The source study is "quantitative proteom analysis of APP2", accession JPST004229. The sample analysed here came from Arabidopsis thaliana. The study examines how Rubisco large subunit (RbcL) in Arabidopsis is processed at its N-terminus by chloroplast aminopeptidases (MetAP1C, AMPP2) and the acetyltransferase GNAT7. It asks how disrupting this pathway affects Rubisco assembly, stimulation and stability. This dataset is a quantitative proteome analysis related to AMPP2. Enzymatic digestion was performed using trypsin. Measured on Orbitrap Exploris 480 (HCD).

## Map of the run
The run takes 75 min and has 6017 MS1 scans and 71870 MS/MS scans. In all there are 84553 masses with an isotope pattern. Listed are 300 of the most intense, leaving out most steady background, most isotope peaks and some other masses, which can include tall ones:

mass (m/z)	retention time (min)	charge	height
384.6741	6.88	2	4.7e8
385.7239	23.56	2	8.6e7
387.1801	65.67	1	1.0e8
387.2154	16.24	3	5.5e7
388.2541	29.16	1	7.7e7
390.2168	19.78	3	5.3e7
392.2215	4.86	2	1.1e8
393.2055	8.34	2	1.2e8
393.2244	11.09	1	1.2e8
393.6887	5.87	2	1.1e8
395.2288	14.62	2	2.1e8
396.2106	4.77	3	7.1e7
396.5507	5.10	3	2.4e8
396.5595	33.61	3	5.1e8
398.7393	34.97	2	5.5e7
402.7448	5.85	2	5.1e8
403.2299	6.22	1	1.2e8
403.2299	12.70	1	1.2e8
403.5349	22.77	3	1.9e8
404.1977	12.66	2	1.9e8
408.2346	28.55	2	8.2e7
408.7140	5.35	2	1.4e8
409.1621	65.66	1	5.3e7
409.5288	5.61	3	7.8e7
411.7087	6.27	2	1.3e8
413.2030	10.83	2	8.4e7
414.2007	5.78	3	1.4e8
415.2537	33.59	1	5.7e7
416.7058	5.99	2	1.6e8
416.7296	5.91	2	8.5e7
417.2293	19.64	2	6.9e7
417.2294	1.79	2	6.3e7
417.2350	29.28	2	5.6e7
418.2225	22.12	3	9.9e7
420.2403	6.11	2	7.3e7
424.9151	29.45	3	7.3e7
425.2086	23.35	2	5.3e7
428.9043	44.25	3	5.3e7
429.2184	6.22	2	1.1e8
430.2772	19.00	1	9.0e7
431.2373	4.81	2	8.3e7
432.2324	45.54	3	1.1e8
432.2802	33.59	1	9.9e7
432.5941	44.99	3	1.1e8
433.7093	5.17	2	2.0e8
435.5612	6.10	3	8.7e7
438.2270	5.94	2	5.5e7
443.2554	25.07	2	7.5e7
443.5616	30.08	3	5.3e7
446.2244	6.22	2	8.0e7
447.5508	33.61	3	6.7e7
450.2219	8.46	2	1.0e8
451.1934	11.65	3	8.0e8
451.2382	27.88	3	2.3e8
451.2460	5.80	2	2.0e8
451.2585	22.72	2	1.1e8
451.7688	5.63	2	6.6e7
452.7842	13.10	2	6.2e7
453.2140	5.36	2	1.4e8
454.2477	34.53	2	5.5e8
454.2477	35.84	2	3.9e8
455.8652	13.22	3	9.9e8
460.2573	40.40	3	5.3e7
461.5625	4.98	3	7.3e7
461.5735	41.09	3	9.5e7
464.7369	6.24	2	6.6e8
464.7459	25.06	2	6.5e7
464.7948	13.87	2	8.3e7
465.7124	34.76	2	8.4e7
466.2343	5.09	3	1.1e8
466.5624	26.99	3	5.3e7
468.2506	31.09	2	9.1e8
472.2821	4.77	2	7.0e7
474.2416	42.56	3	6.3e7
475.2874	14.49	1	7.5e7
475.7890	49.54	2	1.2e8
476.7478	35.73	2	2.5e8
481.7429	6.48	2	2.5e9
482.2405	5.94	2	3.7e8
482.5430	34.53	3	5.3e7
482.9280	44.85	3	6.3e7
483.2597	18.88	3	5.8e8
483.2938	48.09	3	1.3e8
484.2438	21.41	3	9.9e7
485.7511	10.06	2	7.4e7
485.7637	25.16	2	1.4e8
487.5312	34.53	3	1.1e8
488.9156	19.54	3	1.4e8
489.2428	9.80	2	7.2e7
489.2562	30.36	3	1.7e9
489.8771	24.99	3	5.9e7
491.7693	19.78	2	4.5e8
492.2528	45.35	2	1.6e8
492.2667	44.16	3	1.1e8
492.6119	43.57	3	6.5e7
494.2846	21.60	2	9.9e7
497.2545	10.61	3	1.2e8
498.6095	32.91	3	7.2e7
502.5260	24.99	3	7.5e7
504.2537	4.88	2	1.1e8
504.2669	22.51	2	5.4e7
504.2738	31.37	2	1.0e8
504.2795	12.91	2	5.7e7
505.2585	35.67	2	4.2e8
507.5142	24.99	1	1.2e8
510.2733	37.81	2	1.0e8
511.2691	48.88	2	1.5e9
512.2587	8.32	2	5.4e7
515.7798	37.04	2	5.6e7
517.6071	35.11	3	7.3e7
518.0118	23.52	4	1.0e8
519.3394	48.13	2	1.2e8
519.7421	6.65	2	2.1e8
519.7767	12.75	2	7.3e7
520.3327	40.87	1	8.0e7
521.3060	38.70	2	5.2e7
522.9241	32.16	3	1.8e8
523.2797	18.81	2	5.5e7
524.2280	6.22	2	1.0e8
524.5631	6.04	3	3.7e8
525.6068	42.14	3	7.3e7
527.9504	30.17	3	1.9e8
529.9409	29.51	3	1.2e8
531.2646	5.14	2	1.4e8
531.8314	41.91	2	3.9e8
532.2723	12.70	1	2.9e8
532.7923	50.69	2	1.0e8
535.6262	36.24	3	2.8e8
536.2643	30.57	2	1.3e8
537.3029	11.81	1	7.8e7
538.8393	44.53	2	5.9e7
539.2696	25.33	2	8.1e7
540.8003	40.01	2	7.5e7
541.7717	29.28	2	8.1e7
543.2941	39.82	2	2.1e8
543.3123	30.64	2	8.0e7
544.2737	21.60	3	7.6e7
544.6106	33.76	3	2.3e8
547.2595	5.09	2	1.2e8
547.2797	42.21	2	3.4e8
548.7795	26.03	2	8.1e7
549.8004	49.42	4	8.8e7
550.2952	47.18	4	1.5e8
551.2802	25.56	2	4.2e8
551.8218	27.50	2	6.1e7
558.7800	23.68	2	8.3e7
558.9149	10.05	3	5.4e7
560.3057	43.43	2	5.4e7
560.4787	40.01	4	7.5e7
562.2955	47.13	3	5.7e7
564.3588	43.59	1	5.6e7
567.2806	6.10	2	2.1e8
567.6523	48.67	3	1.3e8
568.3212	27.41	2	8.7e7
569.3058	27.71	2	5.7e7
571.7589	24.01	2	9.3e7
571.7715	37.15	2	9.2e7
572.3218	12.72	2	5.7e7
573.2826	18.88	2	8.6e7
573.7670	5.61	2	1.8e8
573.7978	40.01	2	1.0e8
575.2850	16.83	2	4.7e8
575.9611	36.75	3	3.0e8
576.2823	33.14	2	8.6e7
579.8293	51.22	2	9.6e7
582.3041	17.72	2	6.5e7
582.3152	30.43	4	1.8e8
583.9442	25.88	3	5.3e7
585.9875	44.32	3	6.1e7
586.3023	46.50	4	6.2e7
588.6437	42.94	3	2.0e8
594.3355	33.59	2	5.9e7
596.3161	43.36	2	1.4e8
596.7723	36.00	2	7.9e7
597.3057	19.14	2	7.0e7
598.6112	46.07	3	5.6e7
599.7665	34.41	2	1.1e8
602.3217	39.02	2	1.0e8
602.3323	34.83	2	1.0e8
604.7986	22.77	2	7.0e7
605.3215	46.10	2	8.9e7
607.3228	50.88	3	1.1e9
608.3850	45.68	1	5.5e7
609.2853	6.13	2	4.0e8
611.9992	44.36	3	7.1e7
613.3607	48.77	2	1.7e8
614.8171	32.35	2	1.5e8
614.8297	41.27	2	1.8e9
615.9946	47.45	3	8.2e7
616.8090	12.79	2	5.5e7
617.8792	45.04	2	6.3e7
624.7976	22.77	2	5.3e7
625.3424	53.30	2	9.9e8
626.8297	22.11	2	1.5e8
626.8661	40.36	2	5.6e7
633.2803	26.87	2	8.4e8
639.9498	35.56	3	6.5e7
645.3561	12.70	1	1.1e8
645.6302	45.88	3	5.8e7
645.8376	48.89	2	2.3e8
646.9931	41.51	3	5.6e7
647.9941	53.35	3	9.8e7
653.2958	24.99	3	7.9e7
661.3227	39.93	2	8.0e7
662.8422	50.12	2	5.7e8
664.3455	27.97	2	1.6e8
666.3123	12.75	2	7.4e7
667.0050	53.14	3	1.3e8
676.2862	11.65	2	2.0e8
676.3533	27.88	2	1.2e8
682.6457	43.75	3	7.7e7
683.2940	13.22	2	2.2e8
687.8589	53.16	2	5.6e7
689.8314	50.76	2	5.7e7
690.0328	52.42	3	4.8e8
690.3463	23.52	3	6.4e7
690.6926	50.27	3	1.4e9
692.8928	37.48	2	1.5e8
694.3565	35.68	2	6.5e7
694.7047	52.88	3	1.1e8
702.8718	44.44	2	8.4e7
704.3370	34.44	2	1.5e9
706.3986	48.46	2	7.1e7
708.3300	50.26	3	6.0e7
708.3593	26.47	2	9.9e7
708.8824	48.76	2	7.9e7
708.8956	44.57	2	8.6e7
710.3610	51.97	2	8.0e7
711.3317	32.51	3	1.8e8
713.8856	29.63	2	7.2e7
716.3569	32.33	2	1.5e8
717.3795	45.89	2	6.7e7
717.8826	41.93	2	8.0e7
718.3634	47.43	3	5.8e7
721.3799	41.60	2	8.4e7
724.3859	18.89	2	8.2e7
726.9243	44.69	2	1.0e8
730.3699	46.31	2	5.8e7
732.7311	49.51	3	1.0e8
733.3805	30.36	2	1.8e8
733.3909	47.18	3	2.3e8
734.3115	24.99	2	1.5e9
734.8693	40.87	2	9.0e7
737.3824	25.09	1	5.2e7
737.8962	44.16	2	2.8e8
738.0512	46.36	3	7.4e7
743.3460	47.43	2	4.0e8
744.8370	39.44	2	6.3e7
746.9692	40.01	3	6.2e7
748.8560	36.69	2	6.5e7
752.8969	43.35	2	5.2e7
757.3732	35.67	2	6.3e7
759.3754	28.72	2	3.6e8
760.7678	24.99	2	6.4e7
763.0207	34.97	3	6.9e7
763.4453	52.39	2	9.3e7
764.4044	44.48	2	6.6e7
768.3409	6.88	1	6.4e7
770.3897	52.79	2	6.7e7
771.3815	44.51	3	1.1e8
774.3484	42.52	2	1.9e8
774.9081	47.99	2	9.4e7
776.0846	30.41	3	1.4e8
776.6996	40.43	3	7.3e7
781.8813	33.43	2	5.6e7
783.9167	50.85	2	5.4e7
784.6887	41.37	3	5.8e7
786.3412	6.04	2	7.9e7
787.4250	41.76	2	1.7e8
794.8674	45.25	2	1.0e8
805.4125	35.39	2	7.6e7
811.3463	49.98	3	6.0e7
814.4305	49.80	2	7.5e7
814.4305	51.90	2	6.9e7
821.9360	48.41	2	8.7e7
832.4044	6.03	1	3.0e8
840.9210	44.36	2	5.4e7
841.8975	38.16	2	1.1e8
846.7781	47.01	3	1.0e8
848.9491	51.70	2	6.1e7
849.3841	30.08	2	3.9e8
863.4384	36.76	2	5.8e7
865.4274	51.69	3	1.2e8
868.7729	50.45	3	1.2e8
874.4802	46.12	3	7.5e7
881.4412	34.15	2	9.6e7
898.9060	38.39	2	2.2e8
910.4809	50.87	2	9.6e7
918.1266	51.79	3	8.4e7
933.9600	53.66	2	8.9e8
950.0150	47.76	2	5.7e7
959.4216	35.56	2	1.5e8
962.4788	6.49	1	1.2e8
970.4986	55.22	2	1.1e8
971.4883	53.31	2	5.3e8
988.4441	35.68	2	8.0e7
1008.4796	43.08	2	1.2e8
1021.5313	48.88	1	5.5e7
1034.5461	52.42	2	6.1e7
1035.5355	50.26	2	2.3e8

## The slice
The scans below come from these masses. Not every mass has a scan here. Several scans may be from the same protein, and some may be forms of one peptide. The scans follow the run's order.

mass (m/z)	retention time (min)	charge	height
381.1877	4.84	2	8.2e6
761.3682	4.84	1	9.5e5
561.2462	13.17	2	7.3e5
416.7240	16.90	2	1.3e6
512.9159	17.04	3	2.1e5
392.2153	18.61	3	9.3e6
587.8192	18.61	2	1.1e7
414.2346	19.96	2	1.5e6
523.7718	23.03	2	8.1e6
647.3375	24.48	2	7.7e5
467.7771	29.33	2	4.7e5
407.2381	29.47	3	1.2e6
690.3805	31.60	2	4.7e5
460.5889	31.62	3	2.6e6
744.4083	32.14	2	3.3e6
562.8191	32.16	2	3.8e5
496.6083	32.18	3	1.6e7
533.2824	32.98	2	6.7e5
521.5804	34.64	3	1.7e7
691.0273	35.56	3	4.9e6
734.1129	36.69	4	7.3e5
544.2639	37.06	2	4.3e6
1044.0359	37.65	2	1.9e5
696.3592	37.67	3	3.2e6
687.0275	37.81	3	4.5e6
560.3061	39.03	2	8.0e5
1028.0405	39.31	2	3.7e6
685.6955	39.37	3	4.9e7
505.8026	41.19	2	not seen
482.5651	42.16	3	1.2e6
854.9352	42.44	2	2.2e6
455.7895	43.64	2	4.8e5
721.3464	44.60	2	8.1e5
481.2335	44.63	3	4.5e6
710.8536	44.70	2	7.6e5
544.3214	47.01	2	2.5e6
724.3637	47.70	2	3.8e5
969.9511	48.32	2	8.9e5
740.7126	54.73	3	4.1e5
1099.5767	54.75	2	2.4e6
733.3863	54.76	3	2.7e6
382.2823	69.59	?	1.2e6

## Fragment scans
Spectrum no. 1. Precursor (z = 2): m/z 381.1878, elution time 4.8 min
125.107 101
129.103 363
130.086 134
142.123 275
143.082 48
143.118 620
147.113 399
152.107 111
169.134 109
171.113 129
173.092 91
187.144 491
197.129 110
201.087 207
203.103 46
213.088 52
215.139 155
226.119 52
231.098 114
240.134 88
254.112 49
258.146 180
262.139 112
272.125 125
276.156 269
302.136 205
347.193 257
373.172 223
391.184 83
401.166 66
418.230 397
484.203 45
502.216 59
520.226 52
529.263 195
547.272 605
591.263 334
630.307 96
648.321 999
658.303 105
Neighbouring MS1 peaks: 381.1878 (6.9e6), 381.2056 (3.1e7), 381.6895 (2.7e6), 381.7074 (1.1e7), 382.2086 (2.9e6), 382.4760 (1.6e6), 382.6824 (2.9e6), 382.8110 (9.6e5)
Likeliest peptide: GLAEEDK
Reliability: confident, 98%
Source protein: Lipoxygenase 2, chloroplastic (LOX2, P38418)
What each peak is: 129.103 [y1-H2O+], 130.086 [y1-NH3+], 143.118 [a2+], 147.113 [y1+], 171.113 [b2+], 262.139 [y2+], 373.172 [y3-H2O+], 391.184 [y3+], 502.216 [y4-H2O+], 520.226 [y4+], 591.263 [y5+]

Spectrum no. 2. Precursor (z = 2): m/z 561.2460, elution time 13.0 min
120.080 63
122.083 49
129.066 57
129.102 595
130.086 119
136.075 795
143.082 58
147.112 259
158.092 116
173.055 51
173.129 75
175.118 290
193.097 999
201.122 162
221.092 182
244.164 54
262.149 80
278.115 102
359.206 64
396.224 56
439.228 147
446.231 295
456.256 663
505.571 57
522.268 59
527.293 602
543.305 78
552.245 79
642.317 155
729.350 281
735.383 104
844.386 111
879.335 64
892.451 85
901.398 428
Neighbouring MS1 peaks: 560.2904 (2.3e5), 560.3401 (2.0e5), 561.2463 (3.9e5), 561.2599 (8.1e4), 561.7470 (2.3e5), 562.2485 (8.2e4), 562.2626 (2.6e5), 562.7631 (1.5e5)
Likeliest peptide: GYGDSDAPPSR
Reliability: confident, 99%
Source protein: soluble epoxide hydrolase (At4g02340, A0A178V3C7)
What each peak is: 136.075 [imm. Y], 158.092 [y1-NH3+], 173.055 [internal GD], 175.118 [y1+], 193.097 [a2+], 221.092 [b2+], 262.149 [y2+], 278.115 [b3+], 359.206 [y3+], 439.228 [y4-NH3+], 456.256 [y4+], 527.293 [y5+], 552.245 [precursor-H2O++], 642.317 [y6+], 729.350 [y7+], 844.386 [y8+], 901.398 [y9+]

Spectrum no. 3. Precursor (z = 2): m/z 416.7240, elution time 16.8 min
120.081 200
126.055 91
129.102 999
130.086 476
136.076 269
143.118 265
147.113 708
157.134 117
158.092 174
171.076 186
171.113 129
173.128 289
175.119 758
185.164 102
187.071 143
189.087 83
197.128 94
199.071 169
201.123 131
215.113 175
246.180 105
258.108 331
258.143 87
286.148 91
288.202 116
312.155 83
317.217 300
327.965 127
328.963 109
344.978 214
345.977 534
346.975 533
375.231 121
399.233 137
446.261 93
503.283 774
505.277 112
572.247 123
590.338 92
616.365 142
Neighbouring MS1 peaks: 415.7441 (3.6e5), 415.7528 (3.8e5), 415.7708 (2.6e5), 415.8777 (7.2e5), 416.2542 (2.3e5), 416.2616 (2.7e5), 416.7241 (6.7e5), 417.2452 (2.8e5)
Likeliest peptide: ESLGEAVK
Reliability: confident, 99%
Source protein: Coatomer subunit gamma (At4g34450, Q0WW26)
What each peak is: 129.102 [y1-H2O+], 130.086 [y1-NH3+], 147.113 [y1+], 189.087 [a2+], 199.071 [b2-H2O+], 246.180 [y2+], 258.108 [internal GEA], 258.143 [internal SLG], 312.155 [b3-H2O+], 317.217 [y3+], 446.261 [y4+], 503.283 [y5+], 616.365 [y6+]

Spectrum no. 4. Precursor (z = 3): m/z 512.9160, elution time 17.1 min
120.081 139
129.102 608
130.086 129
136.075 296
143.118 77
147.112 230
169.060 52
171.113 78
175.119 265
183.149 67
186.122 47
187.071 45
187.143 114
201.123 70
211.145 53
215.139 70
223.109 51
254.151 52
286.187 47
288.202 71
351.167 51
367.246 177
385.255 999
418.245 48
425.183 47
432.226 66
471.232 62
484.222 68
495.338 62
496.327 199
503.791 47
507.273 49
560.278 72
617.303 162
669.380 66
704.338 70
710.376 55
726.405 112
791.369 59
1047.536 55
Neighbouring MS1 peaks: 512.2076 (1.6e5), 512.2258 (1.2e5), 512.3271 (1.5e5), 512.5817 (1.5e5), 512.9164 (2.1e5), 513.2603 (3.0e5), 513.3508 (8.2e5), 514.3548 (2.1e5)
Likeliest peptide: LTSDLGASSSGGANNGK via the M+1 peak
Reliability: probable, 90%
Source protein: Pyrophosphate-energized vacuolar membrane proton pump 1 (AVP1, P31414)
What each peak is: 129.102 [y1-H2O+], 130.086 [y1-NH3+], 147.112 [y1+], 186.122 [y2-H2O+], 187.143 [a2+], 215.139 [b2+], 432.226 [y4+], 560.278 [y6+], 617.303 [y7+], 704.338 [y8+], 791.369 [y9+]

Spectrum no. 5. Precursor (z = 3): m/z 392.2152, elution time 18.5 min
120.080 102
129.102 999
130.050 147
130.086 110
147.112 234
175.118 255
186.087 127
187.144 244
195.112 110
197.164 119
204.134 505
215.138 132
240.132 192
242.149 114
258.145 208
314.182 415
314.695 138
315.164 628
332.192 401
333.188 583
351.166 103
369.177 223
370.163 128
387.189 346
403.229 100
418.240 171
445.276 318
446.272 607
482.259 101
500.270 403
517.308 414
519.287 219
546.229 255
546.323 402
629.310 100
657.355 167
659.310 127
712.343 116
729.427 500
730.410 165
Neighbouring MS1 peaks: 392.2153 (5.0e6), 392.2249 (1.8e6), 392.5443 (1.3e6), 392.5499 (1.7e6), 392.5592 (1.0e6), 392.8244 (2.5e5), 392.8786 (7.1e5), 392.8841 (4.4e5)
Likeliest peptide: KEELETLQGK
Reliability: confident, 99%
Source protein: Lipoxygenase 2, chloroplastic (LOX2, P38418)
What each peak is: 129.102 [y1-H2O+], 130.086 [y1-NH3+], 147.112 [y1+], 186.087 [internal QG], 187.144 [internal TL-CO], 204.134 [y2+], 215.138 [internal TL], 240.132 [b2-H2O+], 242.149 [internal LQ], 258.145 [b2+], 314.182 [y3-H2O+], 332.192 [y3+], 369.177 [b3-H2O+], 370.163 [b3-NH3+], 387.189 [b3+], 445.276 [y4+], 482.259 [b4-H2O+], 500.270 [b4+], 546.323 [y5+], 629.310 [b5+], 657.355 [y6-H2O+], 712.343 [b6-H2O+]

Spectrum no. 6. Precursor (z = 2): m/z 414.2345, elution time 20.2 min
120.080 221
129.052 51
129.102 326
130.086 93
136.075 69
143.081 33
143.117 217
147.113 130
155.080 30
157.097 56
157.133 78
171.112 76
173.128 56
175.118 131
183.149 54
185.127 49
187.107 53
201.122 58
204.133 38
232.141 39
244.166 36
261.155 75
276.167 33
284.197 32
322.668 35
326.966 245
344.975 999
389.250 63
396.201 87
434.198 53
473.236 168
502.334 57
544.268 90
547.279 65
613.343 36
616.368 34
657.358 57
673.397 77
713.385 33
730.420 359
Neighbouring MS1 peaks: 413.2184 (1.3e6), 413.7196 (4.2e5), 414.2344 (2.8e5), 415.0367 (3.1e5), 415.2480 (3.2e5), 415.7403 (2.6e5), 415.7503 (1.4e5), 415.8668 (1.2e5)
Likeliest peptide: GLLGPENK
Reliability: probable, 90%
Source protein: LRR receptor-like serine/threonine-protein kinase EFR (EFR, C0LGT6)
What each peak is: 129.102 [y1-H2O+], 130.086 [y1-NH3+], 143.117 [a2+], 147.113 [y1+], 171.112 [b2+], 261.155 [y2+], 284.197 [b3+], 544.268 [y5+], 657.358 [y6+]

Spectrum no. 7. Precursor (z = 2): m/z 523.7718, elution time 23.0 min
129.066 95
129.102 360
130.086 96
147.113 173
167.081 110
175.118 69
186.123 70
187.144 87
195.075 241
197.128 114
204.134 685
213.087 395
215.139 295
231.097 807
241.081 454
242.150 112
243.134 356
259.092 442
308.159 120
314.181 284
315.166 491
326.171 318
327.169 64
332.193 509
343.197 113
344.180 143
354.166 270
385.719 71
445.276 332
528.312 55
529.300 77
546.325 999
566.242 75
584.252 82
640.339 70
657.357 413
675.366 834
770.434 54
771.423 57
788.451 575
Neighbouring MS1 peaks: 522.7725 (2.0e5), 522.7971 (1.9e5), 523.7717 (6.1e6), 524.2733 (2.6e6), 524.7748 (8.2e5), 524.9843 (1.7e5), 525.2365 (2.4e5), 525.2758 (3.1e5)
Compared with scan 5, the neutral mass is about 128.09 Da lighter. Recurring here: scan 5's y1+, y2+, y3+, y4+ and y5+. Moved by the same mass: that scan's b3+ to 259.092 (b2+ here).
Likeliest peptide: EELETLQGK
Reliability: confident, 99%
Source protein: Lipoxygenase 2, chloroplastic (LOX2, P38418)
What each peak is: 129.102 [y1-H2O+], 130.086 [y1-NH3+], 147.113 [y1+], 186.123 [y2-H2O+], 187.144 [internal TL-CO], 197.128 [internal TL-H2O], 204.134 [y2+], 215.139 [internal TL], 231.097 [a2+], 241.081 [b2-H2O+], 242.150 [internal LQ], 243.134 [internal EL], 259.092 [b2+], 314.181 [y3-H2O+], 315.166 [y3-NH3+], 332.193 [y3+], 343.197 [internal TLQ], 344.180 [a3+], 354.166 [b3-H2O+], 385.719 [y7-H2O++], 445.276 [y4+], 528.312 [y5-H2O+], 529.300 [y5-NH3+], 546.325 [y5+], 584.252 [b5-H2O+], 657.357 [y6-H2O+], 675.366 [y6+], 770.434 [y7-H2O+], 771.423 [y7-NH3+], 788.451 [y7+]

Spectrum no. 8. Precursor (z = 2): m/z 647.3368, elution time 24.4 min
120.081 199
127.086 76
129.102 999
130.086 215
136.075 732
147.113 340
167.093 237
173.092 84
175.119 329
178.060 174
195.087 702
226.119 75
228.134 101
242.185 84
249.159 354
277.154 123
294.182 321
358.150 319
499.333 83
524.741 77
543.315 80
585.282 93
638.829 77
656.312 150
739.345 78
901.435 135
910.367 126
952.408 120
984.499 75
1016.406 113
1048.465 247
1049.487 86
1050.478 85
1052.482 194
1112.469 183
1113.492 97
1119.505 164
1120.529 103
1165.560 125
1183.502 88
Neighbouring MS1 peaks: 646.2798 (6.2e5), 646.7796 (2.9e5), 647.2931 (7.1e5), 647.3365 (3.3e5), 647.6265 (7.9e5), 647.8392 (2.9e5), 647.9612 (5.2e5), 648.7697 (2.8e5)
Likeliest peptide: unknown

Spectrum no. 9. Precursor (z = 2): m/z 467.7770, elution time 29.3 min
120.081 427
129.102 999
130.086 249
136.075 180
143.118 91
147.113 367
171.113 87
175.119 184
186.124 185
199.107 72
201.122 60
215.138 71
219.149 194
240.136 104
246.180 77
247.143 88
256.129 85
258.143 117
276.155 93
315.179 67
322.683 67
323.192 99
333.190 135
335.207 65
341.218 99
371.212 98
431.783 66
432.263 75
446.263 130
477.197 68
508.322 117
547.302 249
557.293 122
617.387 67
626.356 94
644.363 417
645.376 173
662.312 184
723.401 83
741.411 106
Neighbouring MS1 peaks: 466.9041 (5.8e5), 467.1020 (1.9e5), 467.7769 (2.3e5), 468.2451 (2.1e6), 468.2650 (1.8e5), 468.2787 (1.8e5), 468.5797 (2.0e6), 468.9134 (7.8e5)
Likeliest peptide: VAFGKVWK
Reliability: likely, 75%
Also possible: KGFVAVASR (unlikely, 20%)
The evidence is split between these peptides.
What each peak is (top candidate): 120.081 [imm. F], 129.102 [y1-H2O+], 130.086 [y1-NH3+], 143.118 [a2+], 147.113 [y1+], 171.113 [b2+], 315.179 [y2-H2O+], 333.190 [y2+], 432.263 [y3+], 617.387 [y5+]

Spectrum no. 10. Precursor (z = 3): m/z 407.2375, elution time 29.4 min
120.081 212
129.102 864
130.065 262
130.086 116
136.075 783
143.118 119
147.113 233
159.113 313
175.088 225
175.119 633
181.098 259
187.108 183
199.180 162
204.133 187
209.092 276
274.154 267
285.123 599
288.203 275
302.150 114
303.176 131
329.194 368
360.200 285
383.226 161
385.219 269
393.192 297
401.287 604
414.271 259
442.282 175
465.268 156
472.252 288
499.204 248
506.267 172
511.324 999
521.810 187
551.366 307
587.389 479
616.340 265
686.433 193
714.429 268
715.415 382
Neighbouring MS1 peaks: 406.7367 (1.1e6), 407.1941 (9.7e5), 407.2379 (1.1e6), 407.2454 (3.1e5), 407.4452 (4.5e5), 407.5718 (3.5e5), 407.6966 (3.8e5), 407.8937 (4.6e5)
Likeliest peptide: LIRPAYIAM(+15.99)R
Reliability: probable, 90%
Source protein: Aspartyl protease family protein 2 (APF2, Q9LNJ3)
What each peak is: 136.075 [imm. Y], 175.119 [y1+], 199.180 [a2+], 329.194 [y3-CH4SO+], 393.192 [y3+], 551.366 [b5+], 686.433 [a6+], 714.429 [b6+]

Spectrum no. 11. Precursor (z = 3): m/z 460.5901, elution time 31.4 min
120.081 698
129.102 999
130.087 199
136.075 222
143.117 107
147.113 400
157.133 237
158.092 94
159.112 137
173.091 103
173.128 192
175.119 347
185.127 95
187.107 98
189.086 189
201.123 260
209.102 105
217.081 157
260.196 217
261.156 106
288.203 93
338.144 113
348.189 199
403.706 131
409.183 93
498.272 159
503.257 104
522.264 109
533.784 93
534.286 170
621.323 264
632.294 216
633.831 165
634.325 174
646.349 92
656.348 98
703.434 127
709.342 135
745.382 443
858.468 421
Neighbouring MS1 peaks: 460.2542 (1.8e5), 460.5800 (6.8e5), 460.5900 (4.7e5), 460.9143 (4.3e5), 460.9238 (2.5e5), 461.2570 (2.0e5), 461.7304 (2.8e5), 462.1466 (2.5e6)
Likeliest peptide: VSKPSFLSSVSNK
Reliability: confident, 99%
Source protein: Acetylornithine aminotransferase, chloroplastic/mitochondrial (WIN1, Q9M8M7)
What each peak is: 120.081 [imm. F], 129.102 [y1-H2O+], 130.087 [y1-NH3+], 147.113 [y1+], 159.112 [a2+], 187.107 [b2+], 261.156 [y2+], 348.189 [y3+], 534.286 [y5+], 621.323 [y6+], 646.349 [b6+]
Likely co-fragmented peptide: IAEAHLLEQAER [z=3] - 175.119 [y1+], 185.127 [b2+], 503.257 [y4+], 522.264 [b5+], 745.382 [y6+], 858.468 [y7+]

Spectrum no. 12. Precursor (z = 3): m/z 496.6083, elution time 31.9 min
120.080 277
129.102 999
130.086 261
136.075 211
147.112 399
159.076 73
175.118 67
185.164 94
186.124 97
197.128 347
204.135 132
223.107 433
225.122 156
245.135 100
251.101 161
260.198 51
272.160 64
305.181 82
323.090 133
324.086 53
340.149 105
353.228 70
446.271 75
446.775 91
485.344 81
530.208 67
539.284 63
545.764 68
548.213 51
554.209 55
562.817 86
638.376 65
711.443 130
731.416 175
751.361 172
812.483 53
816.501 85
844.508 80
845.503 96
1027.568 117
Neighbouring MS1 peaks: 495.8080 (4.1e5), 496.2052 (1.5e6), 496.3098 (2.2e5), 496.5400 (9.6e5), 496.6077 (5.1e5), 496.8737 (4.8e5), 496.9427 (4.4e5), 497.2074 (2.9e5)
Likeliest peptide: SYLPSQTPEPLKK
Reliability: confident, 99%
Source protein: Lipoxygenase 2, chloroplastic (LOX2, P38418)
What each peak is: 129.102 [y1-H2O+], 130.086 [y1-NH3+], 136.075 [imm. Y], 147.112 [y1+], 223.107 [a2+], 251.101 [b2+], 485.344 [y4+], 562.817 [y10++], 711.443 [y6+], 812.483 [y7+], 1027.568 [y9+]

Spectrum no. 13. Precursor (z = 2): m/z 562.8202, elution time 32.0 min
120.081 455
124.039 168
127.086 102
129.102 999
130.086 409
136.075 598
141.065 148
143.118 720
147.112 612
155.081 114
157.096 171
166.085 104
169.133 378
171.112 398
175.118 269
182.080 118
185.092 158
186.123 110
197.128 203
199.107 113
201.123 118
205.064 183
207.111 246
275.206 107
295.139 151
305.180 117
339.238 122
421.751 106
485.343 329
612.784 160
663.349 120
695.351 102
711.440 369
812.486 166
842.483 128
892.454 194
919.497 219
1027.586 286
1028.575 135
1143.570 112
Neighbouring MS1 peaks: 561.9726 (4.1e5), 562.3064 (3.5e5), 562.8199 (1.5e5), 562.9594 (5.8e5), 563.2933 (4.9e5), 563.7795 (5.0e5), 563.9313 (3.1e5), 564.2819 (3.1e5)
Relative to scan 12, the neutral mass is about 363.18 Da lighter. The two peak together, so the shorter may have broken off the longer in the ion source. The peaks in common include scan 12's y1+, y4+, y6+ and y7+.
Likeliest peptide: PSQTPEPLKK
Reliability: confident, 99%
Source protein: Lipoxygenase 2, chloroplastic (LOX2, P38418)
What each peak is: 129.102 [y1-H2O+], 130.086 [y1-NH3+], 147.112 [y1+], 157.096 [a2+], 185.092 [b2+], 275.206 [y2+], 295.139 [b3-H2O+], 339.238 [internal PLK], 485.343 [y4+], 711.440 [y6+], 812.486 [y7+]

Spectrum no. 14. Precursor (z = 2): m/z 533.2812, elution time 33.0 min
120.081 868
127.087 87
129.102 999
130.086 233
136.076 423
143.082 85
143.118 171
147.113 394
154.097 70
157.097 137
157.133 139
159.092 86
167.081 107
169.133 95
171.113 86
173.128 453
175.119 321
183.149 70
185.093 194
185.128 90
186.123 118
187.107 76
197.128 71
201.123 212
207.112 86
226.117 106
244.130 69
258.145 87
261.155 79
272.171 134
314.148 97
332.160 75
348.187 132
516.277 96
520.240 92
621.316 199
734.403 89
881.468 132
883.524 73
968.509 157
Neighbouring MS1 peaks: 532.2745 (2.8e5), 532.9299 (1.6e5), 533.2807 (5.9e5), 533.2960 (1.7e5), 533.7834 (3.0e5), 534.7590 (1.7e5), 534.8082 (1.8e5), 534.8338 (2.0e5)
Against scan 11, this peptide measures about 314.20 Da lighter. Shared peaks include scan 11's y1+, y2+, y3+ and y6+.
Likeliest peptide: PSFLSSVSNK
Reliability: confident, 99%
Source protein: Acetylornithine aminotransferase, chloroplastic/mitochondrial (WIN1, Q9M8M7)
What each peak is: 120.081 [imm. F], 129.102 [y1-H2O+], 130.086 [y1-NH3+], 147.113 [y1+], 157.097 [a2+], 167.081 [b2-H2O+], 173.128 [internal LS-CO], 185.093 [b2+], 187.107 [internal SV], 201.123 [internal LS], 244.130 [y2-NH3+], 261.155 [y2+], 314.148 [b3-H2O+], 332.160 [b3+], 348.187 [y3+], 516.277 [y5-H2O+], 621.316 [y6+], 734.403 [y7+], 881.468 [y8+], 968.509 [y9+]

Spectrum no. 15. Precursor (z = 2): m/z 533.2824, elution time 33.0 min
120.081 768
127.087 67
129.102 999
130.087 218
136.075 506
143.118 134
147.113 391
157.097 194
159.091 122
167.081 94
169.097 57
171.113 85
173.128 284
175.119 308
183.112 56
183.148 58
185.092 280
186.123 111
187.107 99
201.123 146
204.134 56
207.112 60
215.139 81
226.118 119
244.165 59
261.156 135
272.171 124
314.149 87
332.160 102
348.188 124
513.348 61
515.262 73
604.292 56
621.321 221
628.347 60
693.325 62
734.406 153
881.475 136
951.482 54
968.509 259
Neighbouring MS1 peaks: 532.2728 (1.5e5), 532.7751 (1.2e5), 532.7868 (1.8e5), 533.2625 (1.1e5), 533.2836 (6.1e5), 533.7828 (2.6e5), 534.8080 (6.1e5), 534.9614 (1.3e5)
Same precursor as scan 14 and at about the same time. Recurring here: scan 14's b3+, y1+, y2+, y3+, y6+, y7+, y8+ and y9+.
Likeliest peptide: PSFLSSVSNK
Reliability: confident, 99%
Source protein: Acetylornithine aminotransferase, chloroplastic/mitochondrial (WIN1, Q9M8M7)
What each peak is: 120.081 [imm. F], 129.102 [y1-H2O+], 130.087 [y1-NH3+], 147.113 [y1+], 157.097 [a2+], 167.081 [b2-H2O+], 169.097 [internal SV-H2O], 173.128 [internal LS-CO], 183.112 [internal LS-H2O], 185.092 [b2+], 187.107 [internal SV], 201.123 [internal LS], 261.156 [y2+], 314.149 [b3-H2O+], 332.160 [b3+], 348.188 [y3+], 604.292 [y6-NH3+], 621.321 [y6+], 734.406 [y7+], 881.475 [y8+], 951.482 [y9-NH3+], 968.509 [y9+]

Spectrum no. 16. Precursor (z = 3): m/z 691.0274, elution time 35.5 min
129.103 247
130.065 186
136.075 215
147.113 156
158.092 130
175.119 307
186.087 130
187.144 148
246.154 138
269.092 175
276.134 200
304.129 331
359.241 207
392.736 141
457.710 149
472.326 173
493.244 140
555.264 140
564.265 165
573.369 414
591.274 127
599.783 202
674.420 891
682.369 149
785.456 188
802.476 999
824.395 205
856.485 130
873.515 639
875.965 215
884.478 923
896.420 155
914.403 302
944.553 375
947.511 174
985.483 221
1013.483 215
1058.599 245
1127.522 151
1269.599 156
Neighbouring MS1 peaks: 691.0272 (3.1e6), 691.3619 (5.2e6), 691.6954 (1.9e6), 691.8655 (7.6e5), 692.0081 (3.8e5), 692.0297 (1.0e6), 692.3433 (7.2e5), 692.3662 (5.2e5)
Likeliest peptide: TW(+15.99)GGRPENVNAAQTTLLAR
Reliability: likely, 75%
Source protein: Fructose-bisphosphate aldolase 2, chloroplastic (FBA2, Q944G9), if the peptide is right
What each peak is: 158.092 [y1-NH3+], 175.119 [y1+], 186.087 [internal NA], 246.154 [y2+], 276.134 [a2+], 304.129 [b2+], 359.241 [y3+], 392.736 [y7-H2O++], 457.710 [b8++], 472.326 [y4+], 555.264 [b10-H2O++], 564.265 [b10++], 573.369 [y5+], 591.274 [b11-NH3++], 599.783 [b11++], 674.420 [y6+], 785.456 [y7-NH3+], 802.476 [y7+], 856.485 [y8-NH3+], 873.515 [y8+], 875.965 [y17-NH3++], 884.478 [y17++], 914.403 [b8+], 944.553 [y9+], 985.483 [a9+], 1013.483 [b9+], 1058.599 [y10+], 1127.522 [b10+], 1269.599 [b12+]

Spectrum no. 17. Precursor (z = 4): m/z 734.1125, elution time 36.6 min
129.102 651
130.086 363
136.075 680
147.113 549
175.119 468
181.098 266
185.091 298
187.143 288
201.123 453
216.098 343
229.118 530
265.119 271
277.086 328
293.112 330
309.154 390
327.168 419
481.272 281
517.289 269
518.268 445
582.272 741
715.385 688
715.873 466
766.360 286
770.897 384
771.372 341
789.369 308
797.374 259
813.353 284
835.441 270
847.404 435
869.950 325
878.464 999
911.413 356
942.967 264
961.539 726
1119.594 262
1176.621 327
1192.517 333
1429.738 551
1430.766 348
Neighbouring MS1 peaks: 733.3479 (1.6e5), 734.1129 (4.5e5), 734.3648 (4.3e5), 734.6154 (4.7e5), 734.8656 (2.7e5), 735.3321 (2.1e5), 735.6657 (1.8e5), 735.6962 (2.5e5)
Likeliest peptide: IDSESGTVIM(+15.99)EPTQPNVHEQLINHTK
Reliability: probable, 90%
Source protein: Eukaryotic translation initiation factor 3 subunit E (TIF3E1, Q9C5Z3)
What each peak is: 129.102 [y1-H2O+], 130.086 [y1-NH3+], 147.113 [y1+], 201.123 [a2+], 229.118 [b2+], 309.154 [internal PTQ-H2O], 327.168 [internal PTQ], 715.385 [y12++], 770.897 [y13-NH3++], 789.369 [b8+], 869.950 [y15-NH3++], 878.464 [y15++], 942.967 [y16++], 1119.594 [y9+], 1429.738 [y12+]

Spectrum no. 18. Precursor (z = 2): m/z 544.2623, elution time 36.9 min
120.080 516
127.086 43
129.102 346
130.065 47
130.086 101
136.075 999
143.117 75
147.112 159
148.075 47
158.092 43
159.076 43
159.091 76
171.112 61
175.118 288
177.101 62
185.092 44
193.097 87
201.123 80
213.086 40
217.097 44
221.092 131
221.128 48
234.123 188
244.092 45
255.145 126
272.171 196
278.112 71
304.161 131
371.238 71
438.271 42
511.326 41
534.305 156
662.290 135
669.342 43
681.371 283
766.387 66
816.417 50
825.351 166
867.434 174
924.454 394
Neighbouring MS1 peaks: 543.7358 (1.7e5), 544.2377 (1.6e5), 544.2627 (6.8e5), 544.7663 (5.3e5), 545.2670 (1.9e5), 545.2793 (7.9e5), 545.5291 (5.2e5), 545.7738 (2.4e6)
Likeliest peptide: YGGEFYVPR
Reliability: confident, 99%
Source protein: Lipoxygenase 2, chloroplastic (LOX2, P38418)
What each peak is: 120.080 [imm. F], 136.075 [imm. Y], 158.092 [y1-NH3+], 175.118 [y1+], 193.097 [a2+], 221.092 [b2+], 244.092 [internal GGE], 255.145 [y2-NH3+], 272.171 [y2+], 278.112 [b3+], 371.238 [y3+], 534.305 [y4+], 681.371 [y5+], 867.434 [y7+], 924.454 [y8+]

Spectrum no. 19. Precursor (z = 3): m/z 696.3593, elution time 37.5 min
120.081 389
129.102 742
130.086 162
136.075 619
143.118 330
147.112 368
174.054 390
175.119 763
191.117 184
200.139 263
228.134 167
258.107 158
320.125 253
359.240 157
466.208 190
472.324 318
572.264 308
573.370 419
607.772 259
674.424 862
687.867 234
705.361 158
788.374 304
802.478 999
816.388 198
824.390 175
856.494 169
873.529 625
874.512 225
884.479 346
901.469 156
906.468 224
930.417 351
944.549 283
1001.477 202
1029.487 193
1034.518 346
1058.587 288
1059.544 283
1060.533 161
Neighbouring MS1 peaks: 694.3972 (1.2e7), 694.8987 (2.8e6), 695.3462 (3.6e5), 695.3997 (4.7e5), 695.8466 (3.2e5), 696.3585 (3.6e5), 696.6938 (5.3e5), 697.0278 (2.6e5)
Likeliest peptide: TW(+31.99)GGRPENVNAAQTTLLAR
Reliability: probable, 90%
Source protein: Fructose-bisphosphate aldolase 2, chloroplastic (FBA2, Q944G9)
What each peak is: 175.119 [y1+], 320.125 [b2+], 359.240 [y3+], 472.324 [y4+], 572.264 [b10++], 573.370 [y5+], 607.772 [b11++], 674.424 [y6+], 802.478 [y7+], 856.494 [y8-NH3+], 873.529 [y8+], 884.479 [y17++], 930.417 [b8+], 944.549 [y9+], 1001.477 [a9+], 1029.487 [b9+], 1058.587 [y10+]

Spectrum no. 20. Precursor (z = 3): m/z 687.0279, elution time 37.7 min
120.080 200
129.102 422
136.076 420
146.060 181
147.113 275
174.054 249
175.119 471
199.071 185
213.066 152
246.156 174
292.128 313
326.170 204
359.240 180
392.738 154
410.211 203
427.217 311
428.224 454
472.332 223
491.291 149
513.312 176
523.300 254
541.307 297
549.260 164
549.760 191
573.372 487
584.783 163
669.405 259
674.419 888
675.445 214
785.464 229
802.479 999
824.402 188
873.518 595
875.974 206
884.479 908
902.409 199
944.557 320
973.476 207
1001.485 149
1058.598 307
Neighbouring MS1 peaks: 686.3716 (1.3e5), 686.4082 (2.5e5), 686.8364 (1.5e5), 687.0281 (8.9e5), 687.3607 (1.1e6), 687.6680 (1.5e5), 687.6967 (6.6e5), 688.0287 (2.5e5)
Compared with scan 19, this peptide measures about 27.99 Da lighter. Recurring here: scan 19's y4+, y5+, y6+, y7+, y8+, y9+, y10+ and y17++. Moved by the same mass: scan 19's b2+ to 292.128, b8+ to 902.409, b9+ to 1001.485.
Likeliest peptide: TW(+3.99)GGRPENVNAAQTTLLAR
Reliability: probable, 90%
Source protein: Fructose-bisphosphate aldolase 2, chloroplastic (FBA2, Q944G9)
What each peak is: 175.119 [y1+], 246.156 [y2+], 292.128 [b2+], 359.240 [y3+], 392.738 [y7-H2O++], 472.332 [y4+], 549.260 [b10-H2O++], 549.760 [b10-NH3++], 573.372 [y5+], 584.783 [b11-H2O++], 674.419 [y6+], 802.479 [y7+], 873.518 [y8+], 875.974 [y17-NH3++], 884.479 [y17++], 902.409 [b8+], 944.557 [y9+], 1001.485 [b9+], 1058.598 [y10+]

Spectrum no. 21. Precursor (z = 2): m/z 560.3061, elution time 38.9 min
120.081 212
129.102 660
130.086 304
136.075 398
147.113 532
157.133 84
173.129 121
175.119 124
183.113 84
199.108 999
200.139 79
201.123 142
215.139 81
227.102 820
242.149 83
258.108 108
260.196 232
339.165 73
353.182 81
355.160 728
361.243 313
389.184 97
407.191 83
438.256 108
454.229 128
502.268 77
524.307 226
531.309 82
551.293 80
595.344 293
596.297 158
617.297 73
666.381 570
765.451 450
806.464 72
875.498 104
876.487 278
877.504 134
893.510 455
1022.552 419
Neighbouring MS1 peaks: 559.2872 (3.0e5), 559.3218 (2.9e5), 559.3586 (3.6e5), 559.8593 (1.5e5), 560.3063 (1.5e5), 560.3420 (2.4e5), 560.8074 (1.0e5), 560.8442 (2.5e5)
Likeliest peptide: PEQVAAYTLK
Reliability: confident, 99%
Source protein: Fructose-bisphosphate aldolase 2, chloroplastic (FBA2, Q944G9)
What each peak is: 129.102 [y1-H2O+], 130.086 [y1-NH3+], 136.075 [imm. Y], 147.113 [y1+], 199.108 [a2+], 215.139 [internal TL], 227.102 [b2+], 242.149 [internal VAA], 258.108 [internal EQ], 260.196 [y2+], 355.160 [b3+], 361.243 [y3+], 407.191 [internal AAYT], 438.256 [y8-H2O++], 454.229 [b4+], 524.307 [y4+], 595.344 [y5+], 596.297 [b6+], 666.381 [y6+], 765.451 [y7+], 875.498 [y8-H2O+], 876.487 [y8-NH3+], 893.510 [y8+], 1022.552 [y9+]

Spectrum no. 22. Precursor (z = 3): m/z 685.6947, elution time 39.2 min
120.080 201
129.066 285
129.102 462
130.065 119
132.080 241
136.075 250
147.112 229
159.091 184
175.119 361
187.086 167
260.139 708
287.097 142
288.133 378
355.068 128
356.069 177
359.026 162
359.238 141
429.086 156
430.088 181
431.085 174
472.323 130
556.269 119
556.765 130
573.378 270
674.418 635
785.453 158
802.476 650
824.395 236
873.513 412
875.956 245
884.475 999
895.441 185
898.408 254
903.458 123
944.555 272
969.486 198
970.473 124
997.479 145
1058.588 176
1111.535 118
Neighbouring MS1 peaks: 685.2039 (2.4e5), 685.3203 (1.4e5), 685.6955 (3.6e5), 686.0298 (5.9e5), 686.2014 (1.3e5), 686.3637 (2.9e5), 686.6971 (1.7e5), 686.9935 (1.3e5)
Compared with scan 20, the neutral mass is about 4.00 Da lighter. Shared peaks include scan 20's y4+, y5+, y6+, y7+, y8+, y9+, y10+ and y17++. Shifted by that mass: scan 20's b2+ to 288.133, b8+ to 898.408, b9+ to 997.479.
Likeliest peptide: TWGGRPENVNAAQTTLLAR
Reliability: confident, 99%
Source protein: Fructose-bisphosphate aldolase 2, chloroplastic (FBA2, Q944G9)
What each peak is: 159.091 [imm. W], 175.119 [y1+], 260.139 [a2+], 288.133 [b2+], 359.238 [y3+], 472.323 [y4+], 556.269 [b10++], 573.378 [y5+], 674.418 [y6+], 785.453 [y7-NH3+], 802.476 [y7+], 873.513 [y8+], 875.956 [y17-NH3++], 884.475 [y17++], 898.408 [b8+], 944.555 [y9+], 969.486 [a9+], 997.479 [b9+], 1058.588 [y10+], 1111.535 [b10+]

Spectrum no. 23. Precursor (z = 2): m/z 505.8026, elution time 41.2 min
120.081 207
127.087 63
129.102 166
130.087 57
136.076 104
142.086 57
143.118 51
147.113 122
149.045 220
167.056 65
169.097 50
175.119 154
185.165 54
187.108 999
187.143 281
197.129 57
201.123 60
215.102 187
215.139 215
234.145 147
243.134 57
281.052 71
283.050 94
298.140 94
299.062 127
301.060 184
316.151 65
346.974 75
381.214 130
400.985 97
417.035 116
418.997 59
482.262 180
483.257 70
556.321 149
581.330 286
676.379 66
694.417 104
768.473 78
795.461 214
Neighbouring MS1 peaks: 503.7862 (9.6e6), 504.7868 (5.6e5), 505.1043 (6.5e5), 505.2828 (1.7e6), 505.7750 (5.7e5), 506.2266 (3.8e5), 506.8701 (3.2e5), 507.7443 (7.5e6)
Likeliest peptide: EIVLPNGIR
Reliability: probable, 90%
Source protein: Peptidyl-prolyl cis-trans isomerase FKBP17-2, chloroplastic (FKBP17-2, Q9LDY5)
What each peak is: 175.119 [y1+], 215.139 [a2+], 243.134 [b2+], 556.321 [y5+], 768.473 [y7+]
Likely co-fragmented peptide: DVTIVTFSK [z=2] - 147.113 [y1+], 215.102 [b2+], 234.145 [y2+], 316.151 [b3+], 381.214 [y3+], 482.262 [y4+], 581.330 [y5+], 694.417 [y6+], 795.461 [y7+]

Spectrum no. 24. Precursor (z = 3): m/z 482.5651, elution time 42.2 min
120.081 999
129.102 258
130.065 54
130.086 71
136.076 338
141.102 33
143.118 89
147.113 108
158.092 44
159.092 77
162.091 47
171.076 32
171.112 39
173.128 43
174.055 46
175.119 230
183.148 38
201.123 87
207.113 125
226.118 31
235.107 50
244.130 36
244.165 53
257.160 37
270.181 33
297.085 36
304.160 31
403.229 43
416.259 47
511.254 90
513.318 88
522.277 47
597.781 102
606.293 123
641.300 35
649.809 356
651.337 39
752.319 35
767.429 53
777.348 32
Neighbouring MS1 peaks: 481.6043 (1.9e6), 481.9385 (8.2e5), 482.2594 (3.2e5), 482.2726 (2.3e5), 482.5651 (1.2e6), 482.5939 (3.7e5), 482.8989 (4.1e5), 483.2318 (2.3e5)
Likeliest peptide: FSW(+3.99)LRDDEFAR
Reliability: probable, 90%
Source protein: Lipoxygenase 2, chloroplastic (LOX2, P38418)
What each peak is: 120.081 [imm. F], 158.092 [y1-NH3+], 159.092 [imm. W], 175.119 [y1+], 207.113 [a2+], 235.107 [b2+], 511.254 [y8++], 597.781 [y9-NH3++], 606.293 [y9++], 641.300 [y10-NH3++], 649.809 [y10++], 752.319 [y6+]

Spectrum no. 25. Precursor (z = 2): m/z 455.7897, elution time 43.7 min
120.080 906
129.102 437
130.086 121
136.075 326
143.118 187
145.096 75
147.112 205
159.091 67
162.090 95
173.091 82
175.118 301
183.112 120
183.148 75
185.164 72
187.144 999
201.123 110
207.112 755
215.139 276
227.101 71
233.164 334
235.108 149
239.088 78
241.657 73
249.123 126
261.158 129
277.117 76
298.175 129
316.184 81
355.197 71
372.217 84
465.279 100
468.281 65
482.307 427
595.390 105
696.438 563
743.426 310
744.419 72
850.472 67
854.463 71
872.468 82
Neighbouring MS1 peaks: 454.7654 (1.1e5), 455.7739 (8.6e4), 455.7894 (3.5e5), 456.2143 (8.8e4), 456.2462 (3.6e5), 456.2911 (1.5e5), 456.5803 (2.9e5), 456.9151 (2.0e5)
Likeliest peptide: TITLPPLR
Reliability: confident, 99%
Source protein: hypothetical protein (AT9943_LOCUS1829, A0A7G2DV10)
What each peak is: 175.118 [y1+], 187.144 [a2+], 215.139 [b2+], 241.657 [y4++], 298.175 [b3-H2O+], 316.184 [b3+], 465.279 [y4-NH3+], 482.307 [y4+], 595.390 [y5+], 696.438 [y6+]

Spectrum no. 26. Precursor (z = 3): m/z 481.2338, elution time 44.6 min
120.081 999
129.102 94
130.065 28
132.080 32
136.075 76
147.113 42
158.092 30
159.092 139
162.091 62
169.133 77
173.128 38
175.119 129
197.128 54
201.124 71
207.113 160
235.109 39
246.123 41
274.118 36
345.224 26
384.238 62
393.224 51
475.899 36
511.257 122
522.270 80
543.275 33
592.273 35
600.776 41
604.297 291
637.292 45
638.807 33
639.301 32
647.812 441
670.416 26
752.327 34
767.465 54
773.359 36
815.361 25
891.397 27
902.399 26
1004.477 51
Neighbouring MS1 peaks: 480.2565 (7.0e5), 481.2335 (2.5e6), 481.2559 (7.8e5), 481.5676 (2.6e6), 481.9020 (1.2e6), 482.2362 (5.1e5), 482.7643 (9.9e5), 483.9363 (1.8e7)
Relative to scan 24, the neutral mass is about 3.99 Da lighter. Shared peaks include scan 24's b2+, y1+, y6+ and y8++. Moved by the same mass, divided by the ion's charge: that scan's y9++ to 604.297, y10++ to 647.812.
Likeliest peptide: FSWLRDDEFAR
Reliability: confident, 99%
Source protein: Lipoxygenase 2, chloroplastic (LOX2, P38418)
What each peak is: 120.081 [imm. F], 158.092 [y1-NH3+], 159.092 [imm. W], 175.119 [y1+], 207.113 [a2+], 235.109 [b2+], 246.123 [internal SW-CO], 274.118 [internal SW], 393.224 [y3+], 511.257 [y8++], 522.270 [y4+], 604.297 [y9++], 637.292 [y5+], 638.807 [y10-H2O++], 639.301 [y10-NH3++], 647.812 [y10++], 752.327 [y6+], 891.397 [y7-NH3+], 1004.477 [y8-NH3+]

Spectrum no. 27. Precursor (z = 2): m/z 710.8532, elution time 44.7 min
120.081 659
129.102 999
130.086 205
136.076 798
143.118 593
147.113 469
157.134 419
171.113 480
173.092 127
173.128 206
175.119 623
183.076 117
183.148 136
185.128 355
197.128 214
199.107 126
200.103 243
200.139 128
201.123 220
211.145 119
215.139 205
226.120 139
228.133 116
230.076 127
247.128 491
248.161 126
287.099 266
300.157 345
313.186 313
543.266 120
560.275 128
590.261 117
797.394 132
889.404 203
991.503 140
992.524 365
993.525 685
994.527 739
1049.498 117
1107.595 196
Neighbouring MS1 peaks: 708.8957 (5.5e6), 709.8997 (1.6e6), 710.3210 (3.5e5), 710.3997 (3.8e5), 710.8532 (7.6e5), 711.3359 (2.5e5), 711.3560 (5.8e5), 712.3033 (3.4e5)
Likeliest peptide: AVEIM(+15.99)SQNLTALD
Reliability: probable, 90%
Source protein: Acetylornithine aminotransferase, chloroplastic/mitochondrial (WIN1, Q9M8M7)
What each peak is: 143.118 [a2+], 171.113 [b2+], 247.128 [y2+], 300.157 [b3+], 560.275 [b5+], 889.404 [b8+]

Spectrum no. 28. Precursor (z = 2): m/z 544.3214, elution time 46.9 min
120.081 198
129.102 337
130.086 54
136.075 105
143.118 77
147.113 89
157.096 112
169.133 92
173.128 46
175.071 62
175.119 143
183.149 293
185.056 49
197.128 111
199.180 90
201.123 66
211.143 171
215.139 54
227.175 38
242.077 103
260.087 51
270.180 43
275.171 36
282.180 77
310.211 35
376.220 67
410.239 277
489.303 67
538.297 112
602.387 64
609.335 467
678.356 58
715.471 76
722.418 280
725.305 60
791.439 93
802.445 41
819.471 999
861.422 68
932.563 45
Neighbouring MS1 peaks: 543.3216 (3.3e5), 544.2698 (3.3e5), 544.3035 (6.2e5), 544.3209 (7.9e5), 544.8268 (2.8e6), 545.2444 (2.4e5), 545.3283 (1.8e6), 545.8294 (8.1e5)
Likeliest peptide: DSGLLILTAGK
Reliability: probable, 90%
Source protein: Acetylornithine aminotransferase, chloroplastic/mitochondrial (WIN1, Q9M8M7)
What each peak is: 129.102 [y1-H2O+], 130.086 [y1-NH3+], 147.113 [y1+], 175.071 [a2+], 185.056 [b2-H2O+], 242.077 [b3-H2O+], 260.087 [b3+], 275.171 [y3+], 376.220 [y4+], 489.303 [y5+], 602.387 [y6+], 715.471 [y7+]
Likely co-fragmented peptide: GVIPLAYSIR [z=2] - 157.096 [b2+], 175.119 [y1+], 270.180 [b3+], 538.297 [y4+], 609.335 [y5+], 722.418 [y6+], 819.471 [y7+]

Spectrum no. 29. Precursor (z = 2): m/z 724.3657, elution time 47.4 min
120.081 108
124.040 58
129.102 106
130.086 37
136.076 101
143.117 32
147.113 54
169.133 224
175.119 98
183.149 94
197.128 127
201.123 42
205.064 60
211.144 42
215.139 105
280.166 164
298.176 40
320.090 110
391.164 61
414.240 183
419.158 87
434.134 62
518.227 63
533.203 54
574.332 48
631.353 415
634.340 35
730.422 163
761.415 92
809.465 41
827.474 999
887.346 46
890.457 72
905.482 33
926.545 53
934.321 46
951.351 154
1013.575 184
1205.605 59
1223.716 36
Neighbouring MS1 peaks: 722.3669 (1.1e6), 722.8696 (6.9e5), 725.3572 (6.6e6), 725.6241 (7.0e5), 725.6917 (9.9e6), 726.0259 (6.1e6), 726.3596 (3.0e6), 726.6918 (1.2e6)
Likeliest peptide: EISDLEGELSSIR
Reliability: probable, 90%
Source protein: Exocyst complex component EXO84B (EXO84B, Q9LTB0)
What each peak is: 175.119 [y1+], 215.139 [a2+], 761.415 [y7+], 890.457 [y8+], 1205.605 [y11+]

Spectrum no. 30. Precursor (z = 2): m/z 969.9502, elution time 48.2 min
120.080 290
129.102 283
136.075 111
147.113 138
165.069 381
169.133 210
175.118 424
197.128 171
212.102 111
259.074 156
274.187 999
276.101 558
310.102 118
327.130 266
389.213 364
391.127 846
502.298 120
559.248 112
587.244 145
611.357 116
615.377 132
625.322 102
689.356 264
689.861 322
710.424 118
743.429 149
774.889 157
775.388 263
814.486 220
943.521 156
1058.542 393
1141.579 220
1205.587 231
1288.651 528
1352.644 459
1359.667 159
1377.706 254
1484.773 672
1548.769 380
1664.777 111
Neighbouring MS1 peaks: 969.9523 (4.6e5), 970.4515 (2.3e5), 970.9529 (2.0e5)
Likeliest peptide: M(+15.99)QDPVFM(+15.99)DEAQLIDVR
Reliability: confident, 99%
Source protein: Rhodanese-like/PpiC domain-containing protein 12, chloroplastic (At5g19370, Q93WI0)
What each peak is: 120.080 [imm. F], 169.133 [internal PV-CO], 175.118 [y1+], 197.128 [internal PV], 212.102 [b2-CH4SO+], 259.074 [b2-NH3+], 274.187 [y2+], 276.101 [b2+], 327.130 [b3-CH4SO+], 389.213 [y3+], 391.127 [b3+], 502.298 [y4+], 587.244 [b5+], 615.377 [y5+], 743.429 [y6+], 774.889 [y13++], 775.388 [y13++ M+1], 814.486 [y7+], 943.521 [y8+], 1058.542 [y9+], 1141.579 [y10-CH4SO+], 1205.587 [y10+], 1288.651 [y11-CH4SO+], 1352.644 [y11+], 1484.773 [y13-CH4SO+], 1548.769 [y13+]

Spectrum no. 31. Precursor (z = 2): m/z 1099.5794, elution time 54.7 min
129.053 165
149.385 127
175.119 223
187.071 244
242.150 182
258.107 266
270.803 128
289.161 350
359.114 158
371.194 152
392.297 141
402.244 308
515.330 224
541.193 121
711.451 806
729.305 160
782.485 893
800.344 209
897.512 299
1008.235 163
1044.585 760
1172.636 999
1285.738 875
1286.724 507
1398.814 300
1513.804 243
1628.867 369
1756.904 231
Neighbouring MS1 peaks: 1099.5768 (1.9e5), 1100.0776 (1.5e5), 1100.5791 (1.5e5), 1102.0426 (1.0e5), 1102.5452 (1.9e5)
Likeliest peptide: ALGEAQDDILQFDAPVLINR
Reliability: confident, 99%
Source protein: Lipoxygenase 2, chloroplastic (LOX2, P38418)
What each peak is: 175.119 [y1+], 187.071 [internal GE], 242.150 [b3+], 258.107 [internal GEA], 289.161 [y2+], 371.194 [b4+], 402.244 [y3+], 515.330 [y4+], 711.451 [y6+], 782.485 [y7+], 800.344 [b8+], 897.512 [y8+], 1044.585 [y9+], 1172.636 [y10+], 1285.738 [y11+], 1398.814 [y12+], 1628.867 [y14+], 1756.904 [y15+]

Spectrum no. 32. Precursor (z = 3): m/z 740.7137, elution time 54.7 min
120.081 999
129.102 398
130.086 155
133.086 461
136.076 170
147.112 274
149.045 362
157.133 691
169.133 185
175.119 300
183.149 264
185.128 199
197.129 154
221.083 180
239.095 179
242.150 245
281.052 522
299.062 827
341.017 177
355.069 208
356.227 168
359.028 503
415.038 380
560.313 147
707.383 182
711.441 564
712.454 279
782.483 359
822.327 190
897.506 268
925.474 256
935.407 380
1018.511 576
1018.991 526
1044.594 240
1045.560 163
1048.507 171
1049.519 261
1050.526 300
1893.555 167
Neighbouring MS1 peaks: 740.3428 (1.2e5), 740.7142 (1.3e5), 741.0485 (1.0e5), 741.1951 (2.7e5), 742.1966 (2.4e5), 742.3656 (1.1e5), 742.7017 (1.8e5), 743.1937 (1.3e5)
Compared with scan 31, this peptide measures about 21.98 Da heavier. The peaks in common include scan 31's b3+, y1+, y6+, y7+, y8+ and y9+. Shifted by that mass: that scan's b8+ to 822.327.
Likeliest peptide: ALGEAQDDILQFDAPVLINR with a sodium ion in place of a proton (+21.982 Da) (unlocalised)
Reliability: probable, 90%
Source protein: Lipoxygenase 2, chloroplastic (LOX2, P38418)
What each peak is: 120.081 [imm. F], 157.133 [a2+], 169.133 [internal PV-CO], 175.119 [y1+], 185.128 [b2+], 197.129 [internal PV], 242.150 [b3+], 356.227 [y6++], 711.441 [y6+], 782.483 [y7+], 822.327 [b8+], 897.506 [y8+], 925.474 [y16++], 935.407 [b9+], 1018.511 [y18++], 1044.594 [y9+], 1048.507 [b10+]

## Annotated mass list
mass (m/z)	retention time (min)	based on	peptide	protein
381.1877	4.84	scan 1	GLAEEDK	LOX2
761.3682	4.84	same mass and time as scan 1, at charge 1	GLAEEDK	LOX2
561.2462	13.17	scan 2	GYGDSDAPPSR	soluble epoxide hydrolase (A0A178V3C7)
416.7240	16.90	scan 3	ESLGEAVK	At4g34450
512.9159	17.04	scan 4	LTSDLGASSSGGANNGK via the M+1 peak	AVP1
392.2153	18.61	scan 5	KEELETLQGK	LOX2
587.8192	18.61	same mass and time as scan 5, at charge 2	KEELETLQGK	LOX2
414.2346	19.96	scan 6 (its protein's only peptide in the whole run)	GLLGPENK	EFR (rests on one peptide)
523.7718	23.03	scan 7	EELETLQGK	LOX2
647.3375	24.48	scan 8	unknown	-
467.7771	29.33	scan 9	VAFGKVWK (uncertain)	-
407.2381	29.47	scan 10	LIRPAYIAM(+15.99)R	APF2
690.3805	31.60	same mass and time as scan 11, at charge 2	VSKPSFLSSVSNK	WIN1
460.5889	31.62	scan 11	VSKPSFLSSVSNK	WIN1
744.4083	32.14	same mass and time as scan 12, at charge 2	SYLPSQTPEPLKK	LOX2
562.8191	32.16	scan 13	PSQTPEPLKK	LOX2
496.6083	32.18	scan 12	SYLPSQTPEPLKK	LOX2
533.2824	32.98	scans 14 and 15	PSFLSSVSNK	WIN1
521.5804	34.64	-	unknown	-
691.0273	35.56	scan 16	TW(+15.99)GGRPENVNAAQTTLLAR (uncertain)	FBA2, if the peptide is right
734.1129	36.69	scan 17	IDSESGTVIM(+15.99)EPTQPNVHEQLINHTK	TIF3E1
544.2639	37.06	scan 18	YGGEFYVPR	LOX2
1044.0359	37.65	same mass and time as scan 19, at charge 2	TW(+31.99)GGRPENVNAAQTTLLAR	FBA2
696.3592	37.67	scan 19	TW(+31.99)GGRPENVNAAQTTLLAR	FBA2
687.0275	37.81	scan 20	TW(+3.99)GGRPENVNAAQTTLLAR	FBA2
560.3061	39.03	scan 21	PEQVAAYTLK	FBA2
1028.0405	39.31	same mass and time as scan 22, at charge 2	TWGGRPENVNAAQTTLLAR	FBA2
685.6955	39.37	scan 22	TWGGRPENVNAAQTTLLAR	FBA2
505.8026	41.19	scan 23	EIVLPNGIR	FKBP17-2
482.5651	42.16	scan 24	FSW(+3.99)LRDDEFAR	LOX2
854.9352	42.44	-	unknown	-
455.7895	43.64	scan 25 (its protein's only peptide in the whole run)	TITLPPLR	hypothetical protein (A0A7G2DV10) (rests on one peptide)
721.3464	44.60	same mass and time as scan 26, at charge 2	FSWLRDDEFAR	LOX2
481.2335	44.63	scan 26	FSWLRDDEFAR	LOX2
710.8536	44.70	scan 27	AVEIM(+15.99)SQNLTALD	WIN1
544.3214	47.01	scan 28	DSGLLILTAGK	WIN1
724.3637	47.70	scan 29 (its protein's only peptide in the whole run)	EISDLEGELSSIR	EXO84B (rests on one peptide)
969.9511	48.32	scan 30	M(+15.99)QDPVFM(+15.99)DEAQLIDVR	At5g19370
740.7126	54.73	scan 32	ALGEAQDDILQFDAPVLINR and a sodium ion in place of a proton (+21.982 Da), position not fixed by the fragments	LOX2
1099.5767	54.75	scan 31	ALGEAQDDILQFDAPVLINR	LOX2
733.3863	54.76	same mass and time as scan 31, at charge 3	ALGEAQDDILQFDAPVLINR	LOX2
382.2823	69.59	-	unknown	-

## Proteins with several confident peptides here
- Scans 1, 5, 7, 12, 13, 18, 24, 26, 31 and 32: 8 peptides of Lipoxygenase 2, chloroplastic (LOX2, P38418). These scans cover residues 202-214, 217-226, 291-299, 370-389, 392-402 and 645-651 of its 896 residues.
- Scans 11, 14, 15, 27 and 28: 4 peptides of Acetylornithine aminotransferase, chloroplastic/mitochondrial (WIN1, Q9M8M7). These scans cover residues 358-370, 415-425 and 445-457 of its 457 residues.
- Scans 19, 20, 21 and 22: 2 peptides of Fructose-bisphosphate aldolase 2, chloroplastic (FBA2, Q944G9). These scans cover residues 283-292 and 348-366 of its 398 residues. Scan 16 may belong here too.